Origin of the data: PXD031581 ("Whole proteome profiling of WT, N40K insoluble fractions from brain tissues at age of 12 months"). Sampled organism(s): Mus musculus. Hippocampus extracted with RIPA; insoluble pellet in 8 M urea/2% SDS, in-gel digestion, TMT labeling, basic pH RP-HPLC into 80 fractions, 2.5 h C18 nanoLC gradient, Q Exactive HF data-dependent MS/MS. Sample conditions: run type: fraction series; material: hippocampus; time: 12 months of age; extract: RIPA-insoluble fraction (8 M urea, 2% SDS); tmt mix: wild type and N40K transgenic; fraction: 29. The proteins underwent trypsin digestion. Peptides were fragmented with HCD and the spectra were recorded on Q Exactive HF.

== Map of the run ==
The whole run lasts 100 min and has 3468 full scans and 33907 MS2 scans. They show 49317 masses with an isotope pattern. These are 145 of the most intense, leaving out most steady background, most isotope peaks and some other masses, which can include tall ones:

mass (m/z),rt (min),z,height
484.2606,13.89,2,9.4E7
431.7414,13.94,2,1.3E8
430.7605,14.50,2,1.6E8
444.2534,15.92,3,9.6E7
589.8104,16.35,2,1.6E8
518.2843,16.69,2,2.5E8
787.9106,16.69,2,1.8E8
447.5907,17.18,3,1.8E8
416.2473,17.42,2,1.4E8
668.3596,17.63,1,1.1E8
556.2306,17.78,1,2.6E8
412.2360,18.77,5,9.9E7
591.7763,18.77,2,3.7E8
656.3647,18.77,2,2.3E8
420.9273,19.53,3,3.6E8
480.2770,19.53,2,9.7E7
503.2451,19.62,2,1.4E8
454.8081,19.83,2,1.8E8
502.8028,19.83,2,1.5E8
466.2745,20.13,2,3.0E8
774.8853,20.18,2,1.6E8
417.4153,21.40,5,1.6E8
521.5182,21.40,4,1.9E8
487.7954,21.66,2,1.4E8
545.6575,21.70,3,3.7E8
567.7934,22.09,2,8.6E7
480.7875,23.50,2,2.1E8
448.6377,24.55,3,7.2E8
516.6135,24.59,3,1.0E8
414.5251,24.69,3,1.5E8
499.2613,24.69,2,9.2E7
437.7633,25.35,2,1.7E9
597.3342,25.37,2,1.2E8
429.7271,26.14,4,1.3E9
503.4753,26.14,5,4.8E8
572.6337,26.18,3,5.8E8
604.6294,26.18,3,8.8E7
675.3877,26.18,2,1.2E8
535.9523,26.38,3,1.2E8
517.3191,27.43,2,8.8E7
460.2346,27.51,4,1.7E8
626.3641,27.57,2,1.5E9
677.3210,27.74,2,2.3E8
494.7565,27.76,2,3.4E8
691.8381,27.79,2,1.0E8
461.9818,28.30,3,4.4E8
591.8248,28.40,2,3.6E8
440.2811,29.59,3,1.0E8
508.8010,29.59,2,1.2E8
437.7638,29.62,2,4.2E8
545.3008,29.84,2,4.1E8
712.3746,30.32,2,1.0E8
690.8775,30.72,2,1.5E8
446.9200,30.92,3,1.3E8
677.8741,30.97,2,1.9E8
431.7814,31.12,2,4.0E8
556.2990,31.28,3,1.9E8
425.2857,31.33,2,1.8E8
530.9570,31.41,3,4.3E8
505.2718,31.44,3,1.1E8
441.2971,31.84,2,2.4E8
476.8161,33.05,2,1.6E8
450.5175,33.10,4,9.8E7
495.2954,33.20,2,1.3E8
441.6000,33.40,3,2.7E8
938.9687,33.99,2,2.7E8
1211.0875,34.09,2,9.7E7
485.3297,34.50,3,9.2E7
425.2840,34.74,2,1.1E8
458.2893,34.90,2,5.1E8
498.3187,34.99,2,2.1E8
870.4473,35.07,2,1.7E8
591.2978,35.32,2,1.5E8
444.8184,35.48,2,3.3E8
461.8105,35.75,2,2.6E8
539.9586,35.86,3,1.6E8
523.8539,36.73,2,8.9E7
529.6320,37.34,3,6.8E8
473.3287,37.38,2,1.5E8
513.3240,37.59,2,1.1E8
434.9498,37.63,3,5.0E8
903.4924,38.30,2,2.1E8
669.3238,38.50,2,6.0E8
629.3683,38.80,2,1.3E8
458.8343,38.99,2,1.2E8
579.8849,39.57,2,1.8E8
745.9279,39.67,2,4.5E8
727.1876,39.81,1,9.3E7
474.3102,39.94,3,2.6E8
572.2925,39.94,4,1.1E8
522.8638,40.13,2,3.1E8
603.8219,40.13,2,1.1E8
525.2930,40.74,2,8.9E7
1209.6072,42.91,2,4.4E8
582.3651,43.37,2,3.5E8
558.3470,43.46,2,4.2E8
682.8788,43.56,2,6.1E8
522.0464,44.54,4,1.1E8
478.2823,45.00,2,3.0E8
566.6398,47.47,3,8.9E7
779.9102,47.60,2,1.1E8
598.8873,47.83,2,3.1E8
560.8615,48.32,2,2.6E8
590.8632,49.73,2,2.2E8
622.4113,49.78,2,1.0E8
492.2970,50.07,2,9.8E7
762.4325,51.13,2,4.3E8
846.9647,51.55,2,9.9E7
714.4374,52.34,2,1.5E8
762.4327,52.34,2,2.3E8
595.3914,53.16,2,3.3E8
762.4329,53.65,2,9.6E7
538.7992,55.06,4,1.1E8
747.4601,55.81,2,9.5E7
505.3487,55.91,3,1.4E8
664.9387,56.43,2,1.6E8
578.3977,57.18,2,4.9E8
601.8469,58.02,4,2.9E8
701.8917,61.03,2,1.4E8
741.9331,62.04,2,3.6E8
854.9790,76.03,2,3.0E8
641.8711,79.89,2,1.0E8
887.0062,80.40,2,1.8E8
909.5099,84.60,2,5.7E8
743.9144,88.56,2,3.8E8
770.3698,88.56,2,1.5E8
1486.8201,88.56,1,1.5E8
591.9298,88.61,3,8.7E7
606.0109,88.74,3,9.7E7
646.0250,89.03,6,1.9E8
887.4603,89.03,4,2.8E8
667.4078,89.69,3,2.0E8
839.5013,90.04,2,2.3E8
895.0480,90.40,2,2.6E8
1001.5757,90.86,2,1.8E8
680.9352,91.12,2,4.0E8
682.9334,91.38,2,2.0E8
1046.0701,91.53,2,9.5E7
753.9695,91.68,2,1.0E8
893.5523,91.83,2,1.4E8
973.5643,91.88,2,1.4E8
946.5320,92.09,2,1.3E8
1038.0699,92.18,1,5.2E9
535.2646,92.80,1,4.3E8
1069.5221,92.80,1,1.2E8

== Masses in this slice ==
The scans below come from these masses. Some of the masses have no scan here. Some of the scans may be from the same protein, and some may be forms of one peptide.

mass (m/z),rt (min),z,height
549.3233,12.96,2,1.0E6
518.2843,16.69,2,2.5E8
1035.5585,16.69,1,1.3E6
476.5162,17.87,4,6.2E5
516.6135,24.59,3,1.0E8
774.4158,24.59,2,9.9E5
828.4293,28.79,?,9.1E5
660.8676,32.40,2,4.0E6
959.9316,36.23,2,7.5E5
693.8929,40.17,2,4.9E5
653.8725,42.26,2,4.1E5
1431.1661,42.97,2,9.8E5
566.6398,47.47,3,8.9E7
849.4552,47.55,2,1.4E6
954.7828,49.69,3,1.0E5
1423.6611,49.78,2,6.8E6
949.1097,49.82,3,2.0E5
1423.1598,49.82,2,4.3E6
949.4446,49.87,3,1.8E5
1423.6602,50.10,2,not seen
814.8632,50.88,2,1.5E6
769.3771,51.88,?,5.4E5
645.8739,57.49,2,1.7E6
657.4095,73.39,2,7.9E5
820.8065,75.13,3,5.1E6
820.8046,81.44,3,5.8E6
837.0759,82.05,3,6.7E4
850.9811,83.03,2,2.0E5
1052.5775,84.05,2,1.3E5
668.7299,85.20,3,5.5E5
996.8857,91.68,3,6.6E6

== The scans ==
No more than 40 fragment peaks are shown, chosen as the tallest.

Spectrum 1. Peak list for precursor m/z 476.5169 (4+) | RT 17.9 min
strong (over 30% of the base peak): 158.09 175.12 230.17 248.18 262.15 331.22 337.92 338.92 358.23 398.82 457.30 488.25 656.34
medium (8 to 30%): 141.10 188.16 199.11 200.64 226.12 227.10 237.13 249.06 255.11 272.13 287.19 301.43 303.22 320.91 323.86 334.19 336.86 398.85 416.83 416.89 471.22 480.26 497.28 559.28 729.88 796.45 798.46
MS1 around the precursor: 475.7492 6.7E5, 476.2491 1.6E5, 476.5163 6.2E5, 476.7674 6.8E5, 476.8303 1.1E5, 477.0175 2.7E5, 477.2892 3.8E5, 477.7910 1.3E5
Peptide call: [TMT6plex]-TPPRPQGQRPAPESR
ID confidence: highly likely, 90%
Alternatives: none close
From: E3 ubiquitin-protein ligase RNF5 (Rnf5, O35445)
Annotation: 158.09 [y(1)-NH3]; 175.12 [y(1)]; 230.17 [cleaved tag]; 262.15 [y(2)]; 303.22 [a(1)]; 331.22 [b(1)]; 471.22 [y(4)-NH3]; 488.25 [y(4)]; 559.28 [y(5)]; 656.34 [y(6)]; 729.88 [y(13)-NH3++]

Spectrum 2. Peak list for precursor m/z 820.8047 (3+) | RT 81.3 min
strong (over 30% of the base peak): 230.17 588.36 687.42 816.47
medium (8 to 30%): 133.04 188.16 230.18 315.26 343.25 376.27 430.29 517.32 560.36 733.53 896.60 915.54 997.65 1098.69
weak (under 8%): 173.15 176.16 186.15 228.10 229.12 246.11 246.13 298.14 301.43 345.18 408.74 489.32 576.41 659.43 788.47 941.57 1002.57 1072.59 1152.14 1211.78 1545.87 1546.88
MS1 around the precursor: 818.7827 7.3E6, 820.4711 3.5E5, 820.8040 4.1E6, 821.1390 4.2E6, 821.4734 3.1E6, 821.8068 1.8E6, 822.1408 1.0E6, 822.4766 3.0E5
Peptide call: [TMT6plex]-LSSAVEVSSC[Carbamidomethyl]ITTYK[TMT6plex]K[TMT6plex]
ID confidence: almost certain, 99%
Alternatives: none close
From: Disks large-associated protein 1 (Dlgap1, Q9D415)
Annotation: 133.04 [C(cam) immonium]; 228.10 [internal-SSA-H2O]; 229.12 [internal-VE]; 230.17 [cleaved tag]; 246.11 [internal-SSA]; 315.26 [a(1)]; 343.25 [b(1)]; 345.18 [internal-SSAV]; 376.27 [y(1)]; 430.29 [b(2)]; 489.32 [a(3)]; 517.32 [b(3)]; 560.36 [a(4)]; 588.36 [b(4)]; 659.43 [a(5)]; 687.42 [b(5)]; 733.53 [y(2)]; 788.47 [a(6)]; 816.47 [b(6)]; 896.60 [y(3)]; 915.54 [b(7)]; 997.65 [y(4)]; 1002.57 [b(8)]; 1098.69 [y(5)]; 1211.78 [y(6)]; 1545.87 [y(9)]; 1546.88 [y(9) isotope]

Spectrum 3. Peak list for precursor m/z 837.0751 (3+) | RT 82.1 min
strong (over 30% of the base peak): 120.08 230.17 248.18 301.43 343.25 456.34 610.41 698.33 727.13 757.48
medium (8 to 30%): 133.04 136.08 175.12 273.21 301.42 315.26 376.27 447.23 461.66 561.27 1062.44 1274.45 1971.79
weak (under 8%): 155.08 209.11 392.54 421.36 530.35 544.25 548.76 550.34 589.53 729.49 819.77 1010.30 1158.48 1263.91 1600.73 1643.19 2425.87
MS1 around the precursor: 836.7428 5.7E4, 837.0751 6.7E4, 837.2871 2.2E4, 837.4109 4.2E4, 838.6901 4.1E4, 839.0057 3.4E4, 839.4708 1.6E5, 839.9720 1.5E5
Peptide call: [TMT6plex]-IIPGFMC[Carbamidomethyl]Q[Deamidated]GGDFTRHNGTGGR selected as M+1
ID confidence: more likely than not, 65%
Alternatives: [TMT6plex]-IIPGFMC[Carbamidomethyl]QGGDFTRHNGTGGR selected as M+2 (less likely, 20%); something unlisted (less likely, 15%)
The extra dalton could be deamidation or an isotope peak.
From: Peptidyl-prolyl cis-trans isomerase A (Ppia, P17742)
Annotation for the first candidate: 120.08 [F immonium]; 133.04 [C(cam) immonium]; 155.08 [internal-PG]; 175.12 [y(1)]; 230.17 [cleaved tag]; 315.26 [a(1)]; 343.25 [b(1)]; 447.23 [y(5)]; 456.34 [b(2)]; 544.25 [y(6)-NH3]; 561.27 [y(6)]; 610.41 [b(4)]; 698.33 [y(7)]; 729.49 [a(5)]; 757.48 [b(5)]

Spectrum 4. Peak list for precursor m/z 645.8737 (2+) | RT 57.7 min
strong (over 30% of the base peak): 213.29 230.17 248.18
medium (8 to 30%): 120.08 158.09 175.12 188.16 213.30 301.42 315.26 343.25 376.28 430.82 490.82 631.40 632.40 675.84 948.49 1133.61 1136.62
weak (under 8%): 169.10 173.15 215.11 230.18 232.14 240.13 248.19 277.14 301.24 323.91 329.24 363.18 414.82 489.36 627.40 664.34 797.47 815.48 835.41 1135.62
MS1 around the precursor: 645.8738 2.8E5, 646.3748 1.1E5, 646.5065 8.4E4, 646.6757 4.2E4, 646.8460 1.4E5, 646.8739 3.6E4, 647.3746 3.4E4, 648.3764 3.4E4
Peptide call: [TMT6plex]-ILGNSTLMGR
ID confidence: almost certain, 99%
Alternatives: none close
From: RIMS-binding protein 2 (Rimbp2, Q80U40)
Annotation: 158.09 [y(1)-NH3]; 175.12 [y(1)]; 215.11 [y(2)-NH3]; 230.17 [cleaved tag]; 232.14 [y(2)]; 315.26 [a(1)]; 343.25 [b(1)]; 363.18 [y(3)]; 627.40 [b(4)]; 664.34 [y(6)]; 797.47 [b(6)-H2O]; 815.48 [b(6)]; 835.41 [y(8)]; 948.49 [y(9)]

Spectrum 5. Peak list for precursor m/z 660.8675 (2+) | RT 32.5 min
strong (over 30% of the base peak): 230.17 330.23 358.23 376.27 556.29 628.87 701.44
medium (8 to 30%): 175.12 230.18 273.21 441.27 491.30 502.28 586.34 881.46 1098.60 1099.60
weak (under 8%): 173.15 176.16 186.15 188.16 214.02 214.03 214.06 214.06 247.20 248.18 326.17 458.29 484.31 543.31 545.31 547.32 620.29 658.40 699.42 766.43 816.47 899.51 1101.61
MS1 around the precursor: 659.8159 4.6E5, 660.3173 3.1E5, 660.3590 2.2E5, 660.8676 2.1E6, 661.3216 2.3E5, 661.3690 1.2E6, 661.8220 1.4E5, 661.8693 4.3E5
Peptide call: [TMT6plex]-QM[Oxidation]DPLDK[TMT6plex]
ID confidence: almost certain, 99%
Alternatives: none close
From: Disks large-associated protein 1 (Dlgap1, Q9D415)
Annotation: 230.17 [cleaved tag]; 326.17 [internal-DPL]; 330.23 [a(1)]; 358.23 [b(1)]; 376.27 [y(1)]; 441.27 [b(2)-CH4SO]; 491.30 [y(2)]; 556.29 [b(3)-CH4SO]; 620.29 [b(3)]; 628.87 [precursor-CH4SO++]; 701.44 [y(4)]; 766.43 [b(5)-CH4SO]; 816.47 [y(5)]; 881.46 [b(6)-CH4SO]

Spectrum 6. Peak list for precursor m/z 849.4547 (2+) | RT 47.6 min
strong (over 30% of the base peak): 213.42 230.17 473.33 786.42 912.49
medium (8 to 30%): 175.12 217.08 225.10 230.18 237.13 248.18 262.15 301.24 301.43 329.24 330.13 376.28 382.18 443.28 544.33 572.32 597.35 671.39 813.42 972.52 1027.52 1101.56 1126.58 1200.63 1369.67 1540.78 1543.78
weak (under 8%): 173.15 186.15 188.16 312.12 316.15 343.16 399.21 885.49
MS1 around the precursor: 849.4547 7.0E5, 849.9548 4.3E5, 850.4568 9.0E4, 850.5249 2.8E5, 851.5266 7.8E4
Peptide call: [TMT6plex]-VNEVDVSEVVHSR
ID confidence: almost certain, 99%
Alternatives: none close
From: Disks large homolog 3 (Dlg3, P70175)
Annotation: 175.12 [y(1)]; 217.08 [internal-SE]; 225.10 [internal-HS]; 230.17 [cleaved tag]; 237.13 [internal-VH]; 262.15 [y(2)]; 301.24 [a(1)]; 316.15 [internal-VSE]; 329.24 [b(1)]; 343.16 [internal-NEV]; 382.18 [y(3)-NH3]; 399.21 [y(3)]; 443.28 [b(2)]; 544.33 [a(3)]; 572.32 [b(3)]; 597.35 [y(5)]; 671.39 [b(4)]; 786.42 [b(5)]; 813.42 [y(7)]; 885.49 [b(6)]; 912.49 [y(8)]; 972.52 [b(7)]; 1027.52 [y(9)]; 1101.56 [b(8)]; 1126.58 [y(10)]; 1200.63 [b(9)]; 1369.67 [y(12)]

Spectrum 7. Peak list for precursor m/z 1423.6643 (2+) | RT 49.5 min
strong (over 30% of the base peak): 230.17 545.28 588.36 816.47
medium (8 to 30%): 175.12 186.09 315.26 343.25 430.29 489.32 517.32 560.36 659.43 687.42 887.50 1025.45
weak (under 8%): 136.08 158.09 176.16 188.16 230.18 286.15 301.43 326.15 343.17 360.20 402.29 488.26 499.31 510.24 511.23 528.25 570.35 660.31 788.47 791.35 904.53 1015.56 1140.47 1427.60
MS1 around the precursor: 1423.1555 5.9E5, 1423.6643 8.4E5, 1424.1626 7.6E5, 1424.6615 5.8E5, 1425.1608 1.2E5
Peptide call: [TMT6plex]-LSSAVEAQSSTESAQDAYMDGQGQR selected as M+1
ID confidence: highly likely, 95%
Alternatives: none close
From: a variant or close relative of Disks large-associated protein 1 (Dlgap1, Q9D415)
Annotation: 136.08 [Y immonium]; 158.09 [y(1)-NH3]; 175.12 [y(1)]; 186.09 [internal-GQ]; 230.17 [cleaved tag]; 286.15 [y(2)-NH3]; 315.26 [a(1)]; 343.17 [y(3)-NH3]; 343.25 [b(1)]; 360.20 [y(3)]; 402.29 [a(2)]; 430.29 [b(2)]; 488.26 [y(4)]; 489.32 [a(3)]; 499.31 [b(3)-H2O]; 517.32 [b(3)]; 528.25 [y(5)-NH3]; 545.28 [y(5)]; 560.36 [a(4)]; 570.35 [b(4)-H2O]; 588.36 [b(4)]; 659.43 [a(5)]; 660.31 [y(6)]; 687.42 [b(5)]; 788.47 [a(6)]; 791.35 [y(7)]; 816.47 [b(6)]; 887.50 [b(7)]; 1015.56 [b(8)]; 1025.45 [y(9)]; 1140.47 [y(10)]

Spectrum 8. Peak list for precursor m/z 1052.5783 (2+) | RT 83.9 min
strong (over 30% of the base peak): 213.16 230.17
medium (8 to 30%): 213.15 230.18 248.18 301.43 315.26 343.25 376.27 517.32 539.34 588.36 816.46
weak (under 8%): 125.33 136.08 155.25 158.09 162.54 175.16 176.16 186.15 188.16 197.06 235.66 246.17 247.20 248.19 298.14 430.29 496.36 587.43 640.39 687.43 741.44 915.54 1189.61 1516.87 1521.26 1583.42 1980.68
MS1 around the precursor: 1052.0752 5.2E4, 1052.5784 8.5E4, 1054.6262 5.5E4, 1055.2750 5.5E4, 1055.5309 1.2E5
Peptide call: [TMT6plex]-LSSAVEVSSC[Carbamidomethyl]ITTYK[TMT6plex] selected as M+1
ID confidence: almost certain, 99%
Alternatives: none close
From: Disks large-associated protein 1 (Dlgap1, Q9D415)
Annotation: 136.08 [Y immonium]; 230.17 [cleaved tag]; 315.26 [a(1)]; 343.25 [b(1)]; 376.27 [y(1)]; 430.29 [b(2)]; 517.32 [b(3)]; 539.34 [y(2)]; 588.36 [b(4)]; 640.39 [y(3)]; 687.43 [b(5)]; 741.44 [y(4)]; 816.46 [b(6)]; 915.54 [b(7)]

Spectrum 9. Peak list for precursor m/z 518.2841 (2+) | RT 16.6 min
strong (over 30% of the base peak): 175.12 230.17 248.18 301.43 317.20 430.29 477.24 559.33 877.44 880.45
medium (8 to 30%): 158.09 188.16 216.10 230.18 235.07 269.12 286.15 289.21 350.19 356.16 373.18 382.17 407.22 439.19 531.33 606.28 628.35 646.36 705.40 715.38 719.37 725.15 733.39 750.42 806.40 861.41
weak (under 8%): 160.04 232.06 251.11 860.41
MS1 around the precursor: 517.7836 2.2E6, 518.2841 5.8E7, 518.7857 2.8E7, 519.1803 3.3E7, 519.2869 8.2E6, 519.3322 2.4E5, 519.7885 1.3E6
Peptide call: [TMT6plex]-SLESSQR
ID confidence: almost certain, 99%
Alternatives: none close
From: Disks large-associated protein 1 (Dlgap1, Q9D415)
Annotation: 158.09 [y(1)-NH3]; 175.12 [y(1)]; 216.10 [internal-SQ]; 230.17 [cleaved tag]; 286.15 [y(2)-NH3]; 289.21 [a(1)]; 317.20 [b(1)]; 373.18 [y(3)-NH3]; 430.29 [b(2)]; 477.24 [y(4)]; 531.33 [a(3)]; 559.33 [b(3)]; 606.28 [y(5)]; 628.35 [b(4)-H2O]; 646.36 [b(4)]; 705.40 [a(5)]; 715.38 [b(5)-H2O]; 719.37 [y(6)]; 733.39 [b(5)]

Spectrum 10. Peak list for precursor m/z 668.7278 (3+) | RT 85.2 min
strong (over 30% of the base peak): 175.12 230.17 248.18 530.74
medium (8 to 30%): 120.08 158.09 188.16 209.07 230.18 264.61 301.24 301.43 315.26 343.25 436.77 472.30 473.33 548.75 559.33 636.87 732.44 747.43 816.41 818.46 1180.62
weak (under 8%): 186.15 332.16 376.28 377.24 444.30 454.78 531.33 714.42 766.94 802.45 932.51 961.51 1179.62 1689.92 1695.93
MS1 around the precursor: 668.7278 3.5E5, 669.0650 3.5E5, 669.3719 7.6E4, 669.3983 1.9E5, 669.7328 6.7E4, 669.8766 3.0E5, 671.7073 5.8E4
Peptide call: [TMT6plex]-LESPC[Carbamidomethyl]VK[TMT6plex]PSFLLR
ID confidence: almost certain, 99%
Alternatives: none close
From: RIMS-binding protein 2 (Rimbp2, Q80U40)
Annotation: 120.08 [F immonium]; 158.09 [y(1)-NH3]; 175.12 [y(1)]; 230.17 [cleaved tag]; 315.26 [a(1)]; 332.16 [internal-PSF]; 343.25 [b(1)]; 444.30 [a(2)]; 472.30 [b(2)]; 531.33 [a(3)]; 559.33 [b(3)]; 636.87 [b(7)++]; 714.42 [internal-PC[Carbamidomethyl]VK[TMT6plex]]; 732.44 [y(6)]; 766.94 [y(11)++]; 802.45 [b(10)++]; 816.41 [b(5)]

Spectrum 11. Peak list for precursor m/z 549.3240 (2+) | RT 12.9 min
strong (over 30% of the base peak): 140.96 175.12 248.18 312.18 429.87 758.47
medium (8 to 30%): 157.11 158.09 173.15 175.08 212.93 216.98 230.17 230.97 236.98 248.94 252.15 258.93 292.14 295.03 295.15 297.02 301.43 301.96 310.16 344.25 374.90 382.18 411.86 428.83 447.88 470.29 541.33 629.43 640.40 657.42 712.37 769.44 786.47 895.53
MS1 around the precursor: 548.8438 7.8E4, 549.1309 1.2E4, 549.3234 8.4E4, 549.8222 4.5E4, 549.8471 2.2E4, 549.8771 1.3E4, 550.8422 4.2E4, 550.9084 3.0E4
Peptide call: [TMT6plex]-RTAVEHR
ID confidence: almost certain, 99%
Alternatives: none close
From: Disks large-associated protein 1 (Dlgap1, Q9D415)
Annotation: 157.11 [y(1)-H2O]; 158.09 [y(1)-NH3]; 175.12 [y(1)]; 230.17 [cleaved tag]; 295.15 [y(2)-NH3]; 312.18 [y(2)]; 470.29 [b(2)-NH3]; 541.33 [b(3)-NH3]; 629.43 [a(4)]; 640.40 [b(4)-NH3]; 657.42 [b(4)]; 712.37 [y(6)]; 758.47 [a(5)]; 769.44 [b(5)-NH3]; 786.47 [b(5)]

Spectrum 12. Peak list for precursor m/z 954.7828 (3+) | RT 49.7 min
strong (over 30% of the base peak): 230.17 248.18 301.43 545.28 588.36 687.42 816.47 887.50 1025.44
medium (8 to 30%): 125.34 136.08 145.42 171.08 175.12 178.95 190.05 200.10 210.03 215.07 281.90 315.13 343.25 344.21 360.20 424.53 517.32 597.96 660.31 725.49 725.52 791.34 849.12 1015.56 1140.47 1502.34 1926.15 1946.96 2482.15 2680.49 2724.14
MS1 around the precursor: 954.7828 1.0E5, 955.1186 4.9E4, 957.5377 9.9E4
Peptide call: [TMT6plex]-LSSAVEAQSSTESAQDAYM[Oxidation]DGQGQR selected as M+1
ID confidence: highly likely, 90%
Alternatives: none close
From: a variant or close relative of Disks large-associated protein 1 (Dlgap1, Q9D415)
Annotation: 136.08 [Y immonium]; 175.12 [y(1)]; 200.10 [internal-AQ]; 230.17 [cleaved tag]; 315.13 [internal-AQD]; 343.25 [b(1)]; 360.20 [y(3)]; 517.32 [b(3)]; 545.28 [y(5)]; 588.36 [b(4)]; 660.31 [y(6)]; 687.42 [b(5)]; 816.47 [b(6)]; 887.50 [b(7)]; 1015.56 [b(8)]

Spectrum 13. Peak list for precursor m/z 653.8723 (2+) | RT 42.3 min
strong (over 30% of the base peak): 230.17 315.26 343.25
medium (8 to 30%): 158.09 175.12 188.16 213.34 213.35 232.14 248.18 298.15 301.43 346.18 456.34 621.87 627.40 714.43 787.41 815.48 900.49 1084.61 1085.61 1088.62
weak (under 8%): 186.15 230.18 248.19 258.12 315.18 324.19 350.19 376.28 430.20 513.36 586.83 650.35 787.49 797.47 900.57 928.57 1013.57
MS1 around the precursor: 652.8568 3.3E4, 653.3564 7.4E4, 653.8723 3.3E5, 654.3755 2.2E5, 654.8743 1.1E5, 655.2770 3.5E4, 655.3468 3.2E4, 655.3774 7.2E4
Against scan 4, this peptide measures about 16.00 Da heavier. Recurring here: that scan's b(1), b(4), b(6), y(1) and y(2).
Peptide call: [TMT6plex]-ILGNSTLM[Oxidation]GR
ID confidence: almost certain, 99%
Alternatives: none close
From: RIMS-binding protein 2 (Rimbp2, Q80U40)
Annotation: 158.09 [y(1)-NH3]; 175.12 [y(1)]; 230.17 [cleaved tag]; 232.14 [y(2)]; 315.18 [y(3)-CH4SO]; 315.26 [a(1)]; 343.25 [b(1)]; 456.34 [b(2)]; 513.36 [b(3)]; 621.87 [precursor-CH4SO++]; 627.40 [b(4)]; 714.43 [b(5)]; 787.41 [y(8)-CH4SO]; 787.49 [a(6)]; 797.47 [b(6)-H2O]; 815.48 [b(6)]; 900.49 [y(9)-CH4SO]; 900.57 [a(7)]; 928.57 [b(7)]

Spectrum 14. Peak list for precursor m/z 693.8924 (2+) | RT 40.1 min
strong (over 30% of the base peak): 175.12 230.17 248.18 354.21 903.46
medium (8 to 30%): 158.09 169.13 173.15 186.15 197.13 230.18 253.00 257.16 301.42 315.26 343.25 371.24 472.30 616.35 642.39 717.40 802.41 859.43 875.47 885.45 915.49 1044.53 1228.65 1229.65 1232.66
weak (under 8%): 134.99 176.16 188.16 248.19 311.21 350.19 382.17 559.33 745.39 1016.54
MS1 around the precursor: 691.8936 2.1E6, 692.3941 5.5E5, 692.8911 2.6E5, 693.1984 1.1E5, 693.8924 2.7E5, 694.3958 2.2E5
Peptide call: [TMT6plex]-IESGEGTIPVR
ID confidence: almost certain, 99%
Alternatives: none close
From: Double-stranded RNA-specific editase 1 (Adarb1, Q91ZS8)
Annotation: 158.09 [y(1)-NH3]; 169.13 [internal-PV-CO]; 175.12 [y(1)]; 197.13 [internal-PV]; 230.17 [cleaved tag]; 257.16 [y(2)-NH3]; 315.26 [a(1)]; 343.25 [b(1)]; 354.21 [y(3)-NH3]; 371.24 [y(3)]; 472.30 [b(2)]; 559.33 [b(3)]; 616.35 [b(4)]; 642.39 [y(6)]; 717.40 [a(5)]; 745.39 [b(5)]; 802.41 [b(6)]; 875.47 [a(7)]; 885.45 [b(7)-H2O]; 903.46 [b(7)]; 915.49 [y(9)]; 1016.54 [b(8)]; 1044.53 [y(10)]

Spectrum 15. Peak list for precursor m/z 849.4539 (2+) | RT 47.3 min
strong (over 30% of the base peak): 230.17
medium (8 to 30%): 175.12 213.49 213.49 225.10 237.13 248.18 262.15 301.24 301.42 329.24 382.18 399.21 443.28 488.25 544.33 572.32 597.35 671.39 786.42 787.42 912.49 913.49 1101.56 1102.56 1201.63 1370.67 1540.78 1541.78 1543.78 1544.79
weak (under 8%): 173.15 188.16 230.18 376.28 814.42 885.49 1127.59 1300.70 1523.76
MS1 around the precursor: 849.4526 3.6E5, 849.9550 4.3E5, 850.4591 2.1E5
Same precursor as scan 6 and at about the same time. Shared peaks include that scan's b(5), b(6), b(8), y(1), y(2), y(3), y(5) and y(8).
Peptide call: [TMT6plex]-VNEVDVSEVVHSR
ID confidence: almost certain, 99%
Alternatives: none close
From: Disks large homolog 3 (Dlg3, P70175)
Annotation: 175.12 [y(1)]; 230.17 [cleaved tag]; 262.15 [y(2)]; 301.24 [a(1)]; 329.24 [b(1)]; 382.18 [y(3)-NH3]; 399.21 [y(3)]; 443.28 [b(2)]; 544.33 [a(3)]; 572.32 [b(3)]; 597.35 [y(5)]; 671.39 [b(4)]; 786.42 [b(5)]; 885.49 [b(6)]; 912.49 [y(8)]; 913.49 [y(8) isotope]; 1101.56 [b(8)]

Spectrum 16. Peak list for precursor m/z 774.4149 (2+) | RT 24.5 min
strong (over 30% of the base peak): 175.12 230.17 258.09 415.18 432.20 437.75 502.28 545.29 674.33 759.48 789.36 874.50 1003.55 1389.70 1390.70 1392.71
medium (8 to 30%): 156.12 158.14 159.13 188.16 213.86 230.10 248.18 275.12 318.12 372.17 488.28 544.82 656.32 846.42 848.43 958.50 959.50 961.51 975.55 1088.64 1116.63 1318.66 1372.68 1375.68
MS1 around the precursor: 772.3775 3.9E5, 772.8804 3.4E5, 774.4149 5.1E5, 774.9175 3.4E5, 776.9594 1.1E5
Peptide call: [TMT6plex]-GK[TMT6plex]DDEIPC[Carbamidomethyl]R
ID confidence: almost certain, 99%
Alternatives: none close
From: Disks large-associated protein 1 (Dlgap1, Q9D415)
Annotation: 175.12 [y(1)]; 230.10 [internal-PC[Carbamidomethyl]-CO]; 230.17 [cleaved tag]; 258.09 [internal-PC[Carbamidomethyl]]; 318.12 [y(2)-NH3]; 415.18 [y(3)-NH3]; 432.20 [y(3)]; 437.75 [b(4)++]; 502.28 [b(5)++]; 545.29 [y(4)]; 656.32 [y(5)-H2O]; 674.33 [y(5)]; 759.48 [b(3)]; 789.36 [y(6)]; 874.50 [b(4)]; 975.55 [a(5)]; 1003.55 [b(5)]; 1088.64 [a(6)]; 1116.63 [b(6)]

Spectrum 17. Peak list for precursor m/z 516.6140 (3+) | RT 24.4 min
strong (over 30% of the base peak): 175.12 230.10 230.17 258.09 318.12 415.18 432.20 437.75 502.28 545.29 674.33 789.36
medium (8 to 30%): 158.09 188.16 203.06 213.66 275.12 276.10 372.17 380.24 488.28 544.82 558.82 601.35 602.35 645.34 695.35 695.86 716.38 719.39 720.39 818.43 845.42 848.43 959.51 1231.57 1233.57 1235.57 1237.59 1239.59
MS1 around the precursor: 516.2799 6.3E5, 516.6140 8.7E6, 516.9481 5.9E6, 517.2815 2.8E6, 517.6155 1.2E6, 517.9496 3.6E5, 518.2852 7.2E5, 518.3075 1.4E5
The same neutral mass as scan 16, in a different charge state and at about the same time. The peaks in common include scan 16's b(4)++, b(5)++, y(1), y(3), y(4), y(5) and y(6).
Peptide call: [TMT6plex]-GK[TMT6plex]DDEIPC[Carbamidomethyl]R
ID confidence: almost certain, 99%
Alternatives: none close
From: Disks large-associated protein 1 (Dlgap1, Q9D415)
Annotation: 158.09 [y(1)-NH3]; 175.12 [y(1)]; 230.10 [internal-PC[Carbamidomethyl]-CO]; 230.17 [cleaved tag]; 258.09 [internal-PC[Carbamidomethyl]]; 318.12 [y(2)-NH3]; 380.24 [b(3)++]; 415.18 [y(3)-NH3]; 432.20 [y(3)]; 437.75 [b(4)++]; 502.28 [b(5)++]; 545.29 [y(4)]; 558.82 [b(6)++]; 674.33 [y(5)]; 789.36 [y(6)]

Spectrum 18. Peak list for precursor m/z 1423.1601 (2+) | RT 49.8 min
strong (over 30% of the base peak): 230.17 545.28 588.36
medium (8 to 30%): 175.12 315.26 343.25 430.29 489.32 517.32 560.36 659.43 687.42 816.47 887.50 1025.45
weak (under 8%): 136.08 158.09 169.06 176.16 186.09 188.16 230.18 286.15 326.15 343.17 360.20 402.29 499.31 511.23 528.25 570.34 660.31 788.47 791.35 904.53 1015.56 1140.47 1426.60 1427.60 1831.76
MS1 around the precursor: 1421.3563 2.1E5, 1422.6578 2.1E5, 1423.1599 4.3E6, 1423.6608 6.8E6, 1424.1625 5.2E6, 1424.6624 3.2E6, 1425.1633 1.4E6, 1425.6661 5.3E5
Peptide call: [TMT6plex]-LSSAVEAQSSTESAQDAYMDGQGQR
ID confidence: almost certain, 99%
Alternatives: none close
From: a variant or close relative of Disks large-associated protein 1 (Dlgap1, Q9D415)
Annotation: 136.08 [Y immonium]; 158.09 [y(1)-NH3]; 175.12 [y(1)]; 186.09 [internal-GQ]; 230.17 [cleaved tag]; 286.15 [y(2)-NH3]; 315.26 [a(1)]; 343.17 [y(3)-NH3]; 343.25 [b(1)]; 360.20 [y(3)]; 402.29 [a(2)]; 430.29 [b(2)]; 489.32 [a(3)]; 499.31 [b(3)-H2O]; 517.32 [b(3)]; 528.25 [y(5)-NH3]; 545.28 [y(5)]; 560.36 [a(4)]; 570.34 [b(4)-H2O]; 588.36 [b(4)]; 659.43 [a(5)]; 660.31 [y(6)]; 687.42 [b(5)]; 788.47 [a(6)]; 791.35 [y(7)]; 816.47 [b(6)]; 887.50 [b(7)]; 1015.56 [b(8)]; 1025.45 [y(9)]; 1140.47 [y(10)]; 1426.60 [y(13)]; 1427.60 [y(13) isotope]

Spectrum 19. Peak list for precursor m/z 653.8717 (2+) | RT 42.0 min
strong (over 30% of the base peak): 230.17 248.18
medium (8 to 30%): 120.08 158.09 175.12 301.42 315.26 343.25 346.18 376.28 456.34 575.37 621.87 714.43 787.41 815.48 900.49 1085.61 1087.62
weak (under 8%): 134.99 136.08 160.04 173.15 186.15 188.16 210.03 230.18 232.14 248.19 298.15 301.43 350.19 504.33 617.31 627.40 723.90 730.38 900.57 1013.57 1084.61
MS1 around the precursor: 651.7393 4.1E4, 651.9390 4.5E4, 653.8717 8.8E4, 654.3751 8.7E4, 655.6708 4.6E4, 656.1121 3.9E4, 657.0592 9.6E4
Same precursor as scan 13 and at about the same time. Shared peaks include that scan's b(1), b(2), b(4), b(5), b(6), y(1) and y(2).
Peptide call: [TMT6plex]-ILGNSTLM[Oxidation]GR
ID confidence: almost certain, 99%
Alternatives: none close
From: RIMS-binding protein 2 (Rimbp2, Q80U40)
Annotation: 158.09 [y(1)-NH3]; 175.12 [y(1)]; 230.17 [cleaved tag]; 232.14 [y(2)]; 315.26 [a(1)]; 343.25 [b(1)]; 456.34 [b(2)]; 621.87 [precursor-CH4SO++]; 627.40 [b(4)]; 714.43 [b(5)]; 787.41 [y(8)-CH4SO]; 815.48 [b(6)]; 900.49 [y(9)-CH4SO]

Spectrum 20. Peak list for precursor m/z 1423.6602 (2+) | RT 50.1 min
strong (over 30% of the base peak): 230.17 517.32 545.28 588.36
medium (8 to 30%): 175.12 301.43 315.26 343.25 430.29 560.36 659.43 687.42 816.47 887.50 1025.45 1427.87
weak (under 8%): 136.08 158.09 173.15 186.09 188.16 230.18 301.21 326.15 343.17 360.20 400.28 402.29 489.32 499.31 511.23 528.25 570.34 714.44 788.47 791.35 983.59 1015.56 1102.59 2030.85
Peptide call: [TMT6plex]-LSSAVEAQSSTESAQDAYMDGQGQR selected as M+1
ID confidence: highly likely, 85%
Alternatives: [TMT6plex]-LSSAVEAQSSTESAQ[Deamidated]DAYMDGQGQR (less likely, 5%)
The extra dalton could be deamidation or an isotope peak.
From: a variant or close relative of Disks large-associated protein 1 (Dlgap1, Q9D415)
Annotation for the first candidate: 136.08 [Y immonium]; 158.09 [y(1)-NH3]; 175.12 [y(1)]; 186.09 [internal-GQ]; 230.17 [cleaved tag]; 315.26 [a(1)]; 343.17 [y(3)-NH3]; 343.25 [b(1)]; 360.20 [y(3)]; 402.29 [a(2)]; 430.29 [b(2)]; 489.32 [a(3)]; 499.31 [b(3)-H2O]; 517.32 [b(3)]; 528.25 [y(5)-NH3]; 545.28 [y(5)]; 560.36 [a(4)]; 570.34 [b(4)-H2O]; 588.36 [b(4)]; 659.43 [a(5)]; 687.42 [b(5)]; 788.47 [a(6)]; 791.35 [y(7)]; 816.47 [b(6)]; 887.50 [b(7)]; 1015.56 [b(8)]; 1025.45 [y(9)]; 1102.59 [b(9)]

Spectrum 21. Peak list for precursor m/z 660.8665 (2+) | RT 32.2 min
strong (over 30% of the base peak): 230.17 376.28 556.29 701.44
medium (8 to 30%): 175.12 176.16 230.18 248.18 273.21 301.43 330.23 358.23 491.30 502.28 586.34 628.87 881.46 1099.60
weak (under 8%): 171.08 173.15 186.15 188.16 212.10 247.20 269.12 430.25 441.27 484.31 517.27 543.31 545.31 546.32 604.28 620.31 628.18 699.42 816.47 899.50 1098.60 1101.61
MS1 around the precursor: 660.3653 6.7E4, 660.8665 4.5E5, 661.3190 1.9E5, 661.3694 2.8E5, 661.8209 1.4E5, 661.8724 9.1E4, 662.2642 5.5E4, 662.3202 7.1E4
Same precursor as scan 5 and at about the same time. Shared peaks include that scan's b(1), y(1), y(2), y(4) and y(5).
Peptide call: [TMT6plex]-QM[Oxidation]DPLDK[TMT6plex]
ID confidence: almost certain, 99%
Alternatives: none close
From: Disks large-associated protein 1 (Dlgap1, Q9D415)
Annotation: 230.17 [cleaved tag]; 330.23 [a(1)]; 358.23 [b(1)]; 376.28 [y(1)]; 441.27 [b(2)-CH4SO]; 491.30 [y(2)]; 556.29 [b(3)-CH4SO]; 628.87 [precursor-CH4SO++]; 701.44 [y(4)]; 816.47 [y(5)]; 881.46 [b(6)-CH4SO]; 899.50 [y(6)-CH4SO]

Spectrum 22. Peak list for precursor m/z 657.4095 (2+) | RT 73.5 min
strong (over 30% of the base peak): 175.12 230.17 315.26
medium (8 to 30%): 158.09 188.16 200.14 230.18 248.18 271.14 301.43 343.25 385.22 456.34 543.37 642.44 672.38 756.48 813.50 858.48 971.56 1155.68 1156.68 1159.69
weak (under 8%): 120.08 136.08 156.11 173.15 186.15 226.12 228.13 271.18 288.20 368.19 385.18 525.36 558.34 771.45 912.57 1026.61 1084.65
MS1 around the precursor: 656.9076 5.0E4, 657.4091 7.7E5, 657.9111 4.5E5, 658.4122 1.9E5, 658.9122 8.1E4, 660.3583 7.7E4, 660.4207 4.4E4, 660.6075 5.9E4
Peptide call: [TMT6plex]-ILSVNGVNLR
ID confidence: almost certain, 99%
Alternatives: none close
From: Disks large homolog 3 (Dlg3, P70175)
Annotation: 158.09 [y(1)-NH3]; 175.12 [y(1)]; 200.14 [internal-NL-CO]; 228.13 [internal-NL]; 230.17 [cleaved tag]; 271.14 [internal-VNG]; 271.18 [y(2)-NH3]; 288.20 [y(2)]; 315.26 [a(1)]; 343.25 [b(1)]; 385.18 [internal-NGVN]; 385.22 [y(3)-NH3]; 456.34 [b(2)]; 525.36 [b(3)-H2O]; 543.37 [b(3)]; 558.34 [y(5)]; 642.44 [b(4)]; 672.38 [y(6)]; 756.48 [b(5)]; 771.45 [y(7)]; 813.50 [b(6)]; 858.48 [y(8)]; 912.57 [b(7)]; 971.56 [y(9)]; 1026.61 [b(8)]

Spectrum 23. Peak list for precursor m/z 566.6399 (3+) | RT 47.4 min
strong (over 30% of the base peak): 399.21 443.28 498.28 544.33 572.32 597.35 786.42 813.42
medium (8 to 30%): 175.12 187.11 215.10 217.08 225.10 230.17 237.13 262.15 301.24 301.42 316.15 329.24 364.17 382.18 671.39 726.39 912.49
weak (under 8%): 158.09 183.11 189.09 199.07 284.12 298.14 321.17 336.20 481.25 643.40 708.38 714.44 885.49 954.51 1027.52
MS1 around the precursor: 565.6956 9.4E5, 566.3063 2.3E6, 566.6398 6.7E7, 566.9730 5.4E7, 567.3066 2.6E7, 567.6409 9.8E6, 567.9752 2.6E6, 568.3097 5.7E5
The same neutral mass as scan 6, in a different charge state and at about the same time. Shared peaks include that scan's b(6), y(1), y(2), y(3), y(5), y(7), y(8) and y(9).
Peptide call: [TMT6plex]-VNEVDVSEVVHSR
ID confidence: almost certain, 99%
Alternatives: none close
From: Disks large homolog 3 (Dlg3, P70175)
Annotation: 158.09 [y(1)-NH3]; 175.12 [y(1)]; 187.11 [internal-VS]; 189.09 [internal-SE-CO]; 199.07 [internal-SE-H2O]; 215.10 [internal-VD]; 217.08 [internal-SE]; 225.10 [internal-HS]; 230.17 [cleaved tag]; 237.13 [internal-VH]; 262.15 [y(2)]; 298.14 [internal-VSE-H2O]; 301.24 [a(1)]; 316.15 [internal-VSE]; 329.24 [b(1)]; 336.20 [internal-VVH]; 382.18 [y(3)-NH3]; 399.21 [y(3)]; 443.28 [b(2)]; 481.25 [y(4)-NH3]; 498.28 [y(4)]; 544.33 [a(3)]; 572.32 [b(3)]; 597.35 [y(5)]; 643.40 [a(4)]; 671.39 [b(4)]; 708.38 [y(6)-H2O]; 726.39 [y(6)]; 786.42 [b(5)]; 813.42 [y(7)]; 885.49 [b(6)]; 912.49 [y(8)]; 954.51 [b(7)-H2O]; 1027.52 [y(9)]

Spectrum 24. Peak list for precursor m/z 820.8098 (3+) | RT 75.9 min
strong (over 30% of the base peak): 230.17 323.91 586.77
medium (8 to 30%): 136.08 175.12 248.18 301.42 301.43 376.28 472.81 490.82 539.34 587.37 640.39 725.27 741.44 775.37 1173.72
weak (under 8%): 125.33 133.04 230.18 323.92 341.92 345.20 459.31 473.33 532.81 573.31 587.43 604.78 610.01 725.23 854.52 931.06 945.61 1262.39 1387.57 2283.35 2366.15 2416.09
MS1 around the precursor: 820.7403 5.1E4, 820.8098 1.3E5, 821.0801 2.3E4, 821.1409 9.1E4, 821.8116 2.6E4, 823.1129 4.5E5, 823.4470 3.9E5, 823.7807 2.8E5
Peptide call: [TMT6plex]-K[TMT6plex]LSSAVEVSSC[Carbamidomethyl]ITTYK[TMT6plex]
ID confidence: almost certain, 99%
Alternatives: none close
From: Disks large-associated protein 1 (Dlgap1, Q9D415)
Annotation: 133.04 [C(cam) immonium]; 136.08 [Y immonium]; 230.17 [cleaved tag]; 376.28 [y(1)]; 539.34 [y(2)]; 587.37 [b(7)++]; 587.43 [b(1)]; 640.39 [y(3)]; 741.44 [y(4)]; 854.52 [y(5)]; 945.61 [b(5)]; 1173.72 [b(7)]

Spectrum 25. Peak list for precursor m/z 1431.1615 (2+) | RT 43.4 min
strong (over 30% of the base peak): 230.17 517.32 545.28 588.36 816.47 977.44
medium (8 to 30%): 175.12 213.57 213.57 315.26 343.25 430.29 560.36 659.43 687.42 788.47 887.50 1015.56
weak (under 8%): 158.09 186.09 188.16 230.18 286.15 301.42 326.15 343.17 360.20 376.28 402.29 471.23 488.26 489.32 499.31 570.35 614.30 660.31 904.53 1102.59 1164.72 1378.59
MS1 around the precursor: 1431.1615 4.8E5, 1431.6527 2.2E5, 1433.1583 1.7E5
Compared with scan 18, this peptide measures about 16.00 Da heavier. Shared peaks include scan 18's b(5), b(6), b(7), b(8), y(1), y(3), y(5) and y(6).
Peptide call: [TMT6plex]-LSSAVEAQSSTESAQDAYM[Oxidation]DGQGQR
ID confidence: almost certain, 99%
Alternatives: none close
From: a variant or close relative of Disks large-associated protein 1 (Dlgap1, Q9D415)
Annotation: 158.09 [y(1)-NH3]; 175.12 [y(1)]; 186.09 [internal-GQ]; 230.17 [cleaved tag]; 286.15 [y(2)-NH3]; 315.26 [a(1)]; 343.17 [y(3)-NH3]; 343.25 [b(1)]; 360.20 [y(3)]; 402.29 [a(2)]; 430.29 [b(2)]; 471.23 [y(4)-NH3]; 488.26 [y(4)]; 489.32 [a(3)]; 499.31 [b(3)-H2O]; 517.32 [b(3)]; 545.28 [y(5)]; 560.36 [a(4)]; 570.35 [b(4)-H2O]; 588.36 [b(4)]; 659.43 [a(5)]; 660.31 [y(6)]; 687.42 [b(5)]; 788.47 [a(6)]; 816.47 [b(6)]; 887.50 [b(7)]; 977.44 [y(9)-CH4SO]; 1015.56 [b(8)]; 1102.59 [b(9)]; 1378.59 [y(13)-CH4SO]

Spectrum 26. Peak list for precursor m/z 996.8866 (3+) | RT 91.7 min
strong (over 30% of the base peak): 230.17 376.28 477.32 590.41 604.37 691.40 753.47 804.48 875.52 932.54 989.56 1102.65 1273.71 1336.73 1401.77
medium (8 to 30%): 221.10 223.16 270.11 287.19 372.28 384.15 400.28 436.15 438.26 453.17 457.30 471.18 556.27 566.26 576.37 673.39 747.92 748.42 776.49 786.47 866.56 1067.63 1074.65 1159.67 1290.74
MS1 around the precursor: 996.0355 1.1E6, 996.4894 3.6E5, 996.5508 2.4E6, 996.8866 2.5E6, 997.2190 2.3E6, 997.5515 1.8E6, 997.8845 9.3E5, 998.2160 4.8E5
Peptide call: [TMT6plex]-GLGFSIAGGIGNQHIPGDNSIYITK[TMT6plex] selected as M+1
ID confidence: almost certain, 99%
Alternatives: none close
From: Disks large homolog 3 (Dlg3, P70175)
Annotation: 230.17 [cleaved tag]; 270.11 [internal-PGD]; 287.19 [b(1)]; 372.28 [a(2)]; 376.28 [y(1)]; 384.15 [internal-PGDN]; 400.28 [b(2)]; 457.30 [b(3)]; 471.18 [internal-PGDNS]; 477.32 [y(2)]; 576.37 [a(4)]; 590.41 [y(3)]; 604.37 [b(4)]; 673.39 [b(5)-H2O]; 691.40 [b(5)]; 753.47 [y(4)]; 776.49 [a(6)]; 786.47 [b(6)-H2O]; 804.48 [b(6)]; 866.56 [y(5)]; 875.52 [b(7)]; 932.54 [b(8)]; 989.56 [b(9)]; 1067.63 [y(7)]; 1074.65 [a(10)]; 1102.65 [b(10)]; 1159.67 [b(11)]; 1273.71 [b(12)]; 1336.73 [y(10)]; 1401.77 [b(13)]

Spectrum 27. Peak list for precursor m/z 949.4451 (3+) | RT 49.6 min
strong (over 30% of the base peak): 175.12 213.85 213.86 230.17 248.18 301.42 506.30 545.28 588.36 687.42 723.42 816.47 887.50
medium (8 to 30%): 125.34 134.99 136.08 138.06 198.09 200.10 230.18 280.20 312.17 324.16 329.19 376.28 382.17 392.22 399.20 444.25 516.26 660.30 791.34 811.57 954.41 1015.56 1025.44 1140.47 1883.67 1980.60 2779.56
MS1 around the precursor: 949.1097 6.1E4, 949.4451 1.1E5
Peptide call: [TMT6plex]-LSSAVEAQSSTESAQDAYMDGQGQR selected as M+1
ID confidence: almost certain, 98%
Alternatives: none close
From: a variant or close relative of Disks large-associated protein 1 (Dlgap1, Q9D415)
Annotation: 136.08 [Y immonium]; 175.12 [y(1)]; 230.17 [cleaved tag]; 545.28 [y(5)]; 588.36 [b(4)]; 660.30 [y(6)]; 687.42 [b(5)]; 791.34 [y(7)]; 816.47 [b(6)]; 887.50 [b(7)]; 954.41 [y(8)]; 1015.56 [b(8)]; 1025.44 [y(9)]; 1140.47 [y(10)]

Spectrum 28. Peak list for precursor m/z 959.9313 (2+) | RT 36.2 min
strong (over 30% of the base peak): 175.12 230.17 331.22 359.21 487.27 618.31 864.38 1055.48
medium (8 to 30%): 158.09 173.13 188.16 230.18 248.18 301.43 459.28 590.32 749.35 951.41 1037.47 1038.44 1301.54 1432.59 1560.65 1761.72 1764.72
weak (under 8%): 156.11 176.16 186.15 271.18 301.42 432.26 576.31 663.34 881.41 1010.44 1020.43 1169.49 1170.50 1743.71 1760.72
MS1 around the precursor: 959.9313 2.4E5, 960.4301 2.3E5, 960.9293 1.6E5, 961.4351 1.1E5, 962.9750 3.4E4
Peptide call: [TMT6plex]-EQMMN[Deamidated]SSMSSGSGSLR
ID confidence: almost certain, 99%
Alternatives: none close
From: Disks large homolog 3 (Dlg3, P70175)
Annotation: 158.09 [y(1)-NH3]; 175.12 [y(1)]; 230.17 [cleaved tag]; 271.18 [y(2)-NH3]; 331.22 [a(1)]; 359.21 [b(1)]; 432.26 [y(4)]; 459.28 [a(2)]; 487.27 [b(2)]; 576.31 [y(6)]; 590.32 [a(3)]; 618.31 [b(3)]; 663.34 [y(7)]; 749.35 [b(4)]; 864.38 [b(5)]; 881.41 [y(9)]; 951.41 [b(6)]; 1010.44 [a(7)]; 1020.43 [b(7)-H2O]; 1037.47 [y(11)-H2O]; 1038.44 [b(7)]; 1055.48 [y(11)]; 1169.49 [b(8)]; 1170.50 [y(12)]; 1301.54 [y(13)]; 1432.59 [y(14)]; 1560.65 [y(15)]

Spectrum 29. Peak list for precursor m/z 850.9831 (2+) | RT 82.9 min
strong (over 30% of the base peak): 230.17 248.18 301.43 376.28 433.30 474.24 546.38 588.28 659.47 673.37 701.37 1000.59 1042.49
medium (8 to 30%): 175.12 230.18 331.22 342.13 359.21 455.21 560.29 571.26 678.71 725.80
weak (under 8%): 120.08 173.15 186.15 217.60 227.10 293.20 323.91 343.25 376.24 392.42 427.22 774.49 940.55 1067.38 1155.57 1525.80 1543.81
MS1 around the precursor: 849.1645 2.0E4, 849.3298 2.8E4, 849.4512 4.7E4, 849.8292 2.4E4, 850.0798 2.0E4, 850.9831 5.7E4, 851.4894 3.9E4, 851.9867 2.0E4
Peptide call: [TMT6plex]-EN[Deamidated]NLPEDILGK[TMT6plex]
ID confidence: almost certain, 98%
Alternatives: none close
From: Disks large-associated protein 1 (Dlgap1, Q9D415)
Annotation: 227.10 [internal-PE]; 230.17 [cleaved tag]; 331.22 [a(1)]; 342.13 [internal-PED]; 359.21 [b(1)]; 376.28 [y(1)]; 433.30 [y(2)]; 455.21 [internal-LPED]; 474.24 [b(2)]; 546.38 [y(3)]; 560.29 [a(3)]; 571.26 [b(3)-NH3]; 588.28 [b(3)]; 659.47 [y(4)]; 673.37 [a(4)]; 701.37 [b(4)]; 774.49 [y(5)]; 1000.59 [y(7)]; 1042.49 [b(7)]; 1155.57 [b(8)]

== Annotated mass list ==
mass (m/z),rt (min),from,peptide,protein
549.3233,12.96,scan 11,[TMT6plex]-RTAVEHR,Dlgap1
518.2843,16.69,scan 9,[TMT6plex]-SLESSQR,Dlgap1
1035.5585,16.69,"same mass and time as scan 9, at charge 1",[TMT6plex]-SLESSQR,Dlgap1
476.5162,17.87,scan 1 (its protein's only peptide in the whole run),[TMT6plex]-TPPRPQGQRPAPESR,Rnf5 (rests on one peptide)
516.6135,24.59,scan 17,[TMT6plex]-GK[TMT6plex]DDEIPC[Carbamidomethyl]R,Dlgap1
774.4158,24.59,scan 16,[TMT6plex]-GK[TMT6plex]DDEIPC[Carbamidomethyl]R,Dlgap1
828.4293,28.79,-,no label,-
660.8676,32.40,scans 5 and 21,[TMT6plex]-QM[Oxidation]DPLDK[TMT6plex],Dlgap1
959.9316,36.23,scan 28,[TMT6plex]-EQMMN[Deamidated]SSMSSGSGSLR,Dlg3
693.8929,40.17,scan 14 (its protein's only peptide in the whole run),[TMT6plex]-IESGEGTIPVR,Adarb1 (rests on one peptide)
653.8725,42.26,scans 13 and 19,[TMT6plex]-ILGNSTLM[Oxidation]GR,Rimbp2
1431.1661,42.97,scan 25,[TMT6plex]-LSSAVEAQSSTESAQDAYM[Oxidation]DGQGQR,a variant or close relative of Dlgap1
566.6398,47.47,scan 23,[TMT6plex]-VNEVDVSEVVHSR,Dlg3
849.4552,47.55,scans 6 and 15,[TMT6plex]-VNEVDVSEVVHSR,Dlg3
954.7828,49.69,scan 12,[TMT6plex]-LSSAVEAQSSTESAQDAYM[Oxidation]DGQGQR selected as M+1,a variant or close relative of Dlgap1
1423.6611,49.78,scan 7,[TMT6plex]-LSSAVEAQSSTESAQDAYMDGQGQR selected as M+1,a variant or close relative of Dlgap1
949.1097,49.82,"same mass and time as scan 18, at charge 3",[TMT6plex]-LSSAVEAQSSTESAQDAYMDGQGQR,a variant or close relative of Dlgap1
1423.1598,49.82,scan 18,[TMT6plex]-LSSAVEAQSSTESAQDAYMDGQGQR,a variant or close relative of Dlgap1
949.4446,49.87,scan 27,[TMT6plex]-LSSAVEAQSSTESAQDAYMDGQGQR selected as M+1,a variant or close relative of Dlgap1
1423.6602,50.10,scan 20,[TMT6plex]-LSSAVEAQSSTESAQDAYMDGQGQR selected as M+1,a variant or close relative of Dlgap1
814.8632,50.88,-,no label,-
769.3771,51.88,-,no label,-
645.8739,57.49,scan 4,[TMT6plex]-ILGNSTLMGR,Rimbp2
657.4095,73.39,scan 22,[TMT6plex]-ILSVNGVNLR,Dlg3
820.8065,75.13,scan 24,[TMT6plex]-K[TMT6plex]LSSAVEVSSC[Carbamidomethyl]ITTYK[TMT6plex],Dlgap1
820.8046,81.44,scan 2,[TMT6plex]-LSSAVEVSSC[Carbamidomethyl]ITTYK[TMT6plex]K[TMT6plex],Dlgap1
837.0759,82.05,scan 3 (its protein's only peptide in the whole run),[TMT6plex]-IIPGFMC[Carbamidomethyl]Q[Deamidated]GGDFTRHNGTGGR selected as M+1 (uncertain),Ppia (rests on one peptide)
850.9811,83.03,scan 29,[TMT6plex]-EN[Deamidated]NLPEDILGK[TMT6plex],Dlgap1
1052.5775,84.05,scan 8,[TMT6plex]-LSSAVEVSSC[Carbamidomethyl]ITTYK[TMT6plex] selected as M+1,Dlgap1
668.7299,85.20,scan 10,[TMT6plex]-LESPC[Carbamidomethyl]VK[TMT6plex]PSFLLR,Rimbp2
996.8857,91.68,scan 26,[TMT6plex]-GLGFSIAGGIGNQHIPGDNSIYITK[TMT6plex] selected as M+1,Dlg3

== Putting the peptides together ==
- Scans 2, 5, 7, 8, 9, 11, 12, 16, 17, 18, 20, 21, 24, 25, 27 and 29: 9 peptides of Disks large-associated protein 1 (Dlgap1, Q9D415) or of its close relatives.
- Scans 4, 10, 13 and 19: 2 peptides of RIMS-binding protein 2 (Rimbp2, Q80U40). These scans cover residues 142-154 and 804-813 of its 1072 residues.
- Scans 6, 15, 22, 23, 26 and 28: 4 peptides of Disks large homolog 3 (Dlg3, P70175). These scans cover residues 204-216, 253-277, 450-459 and 500-515 of its 849 residues.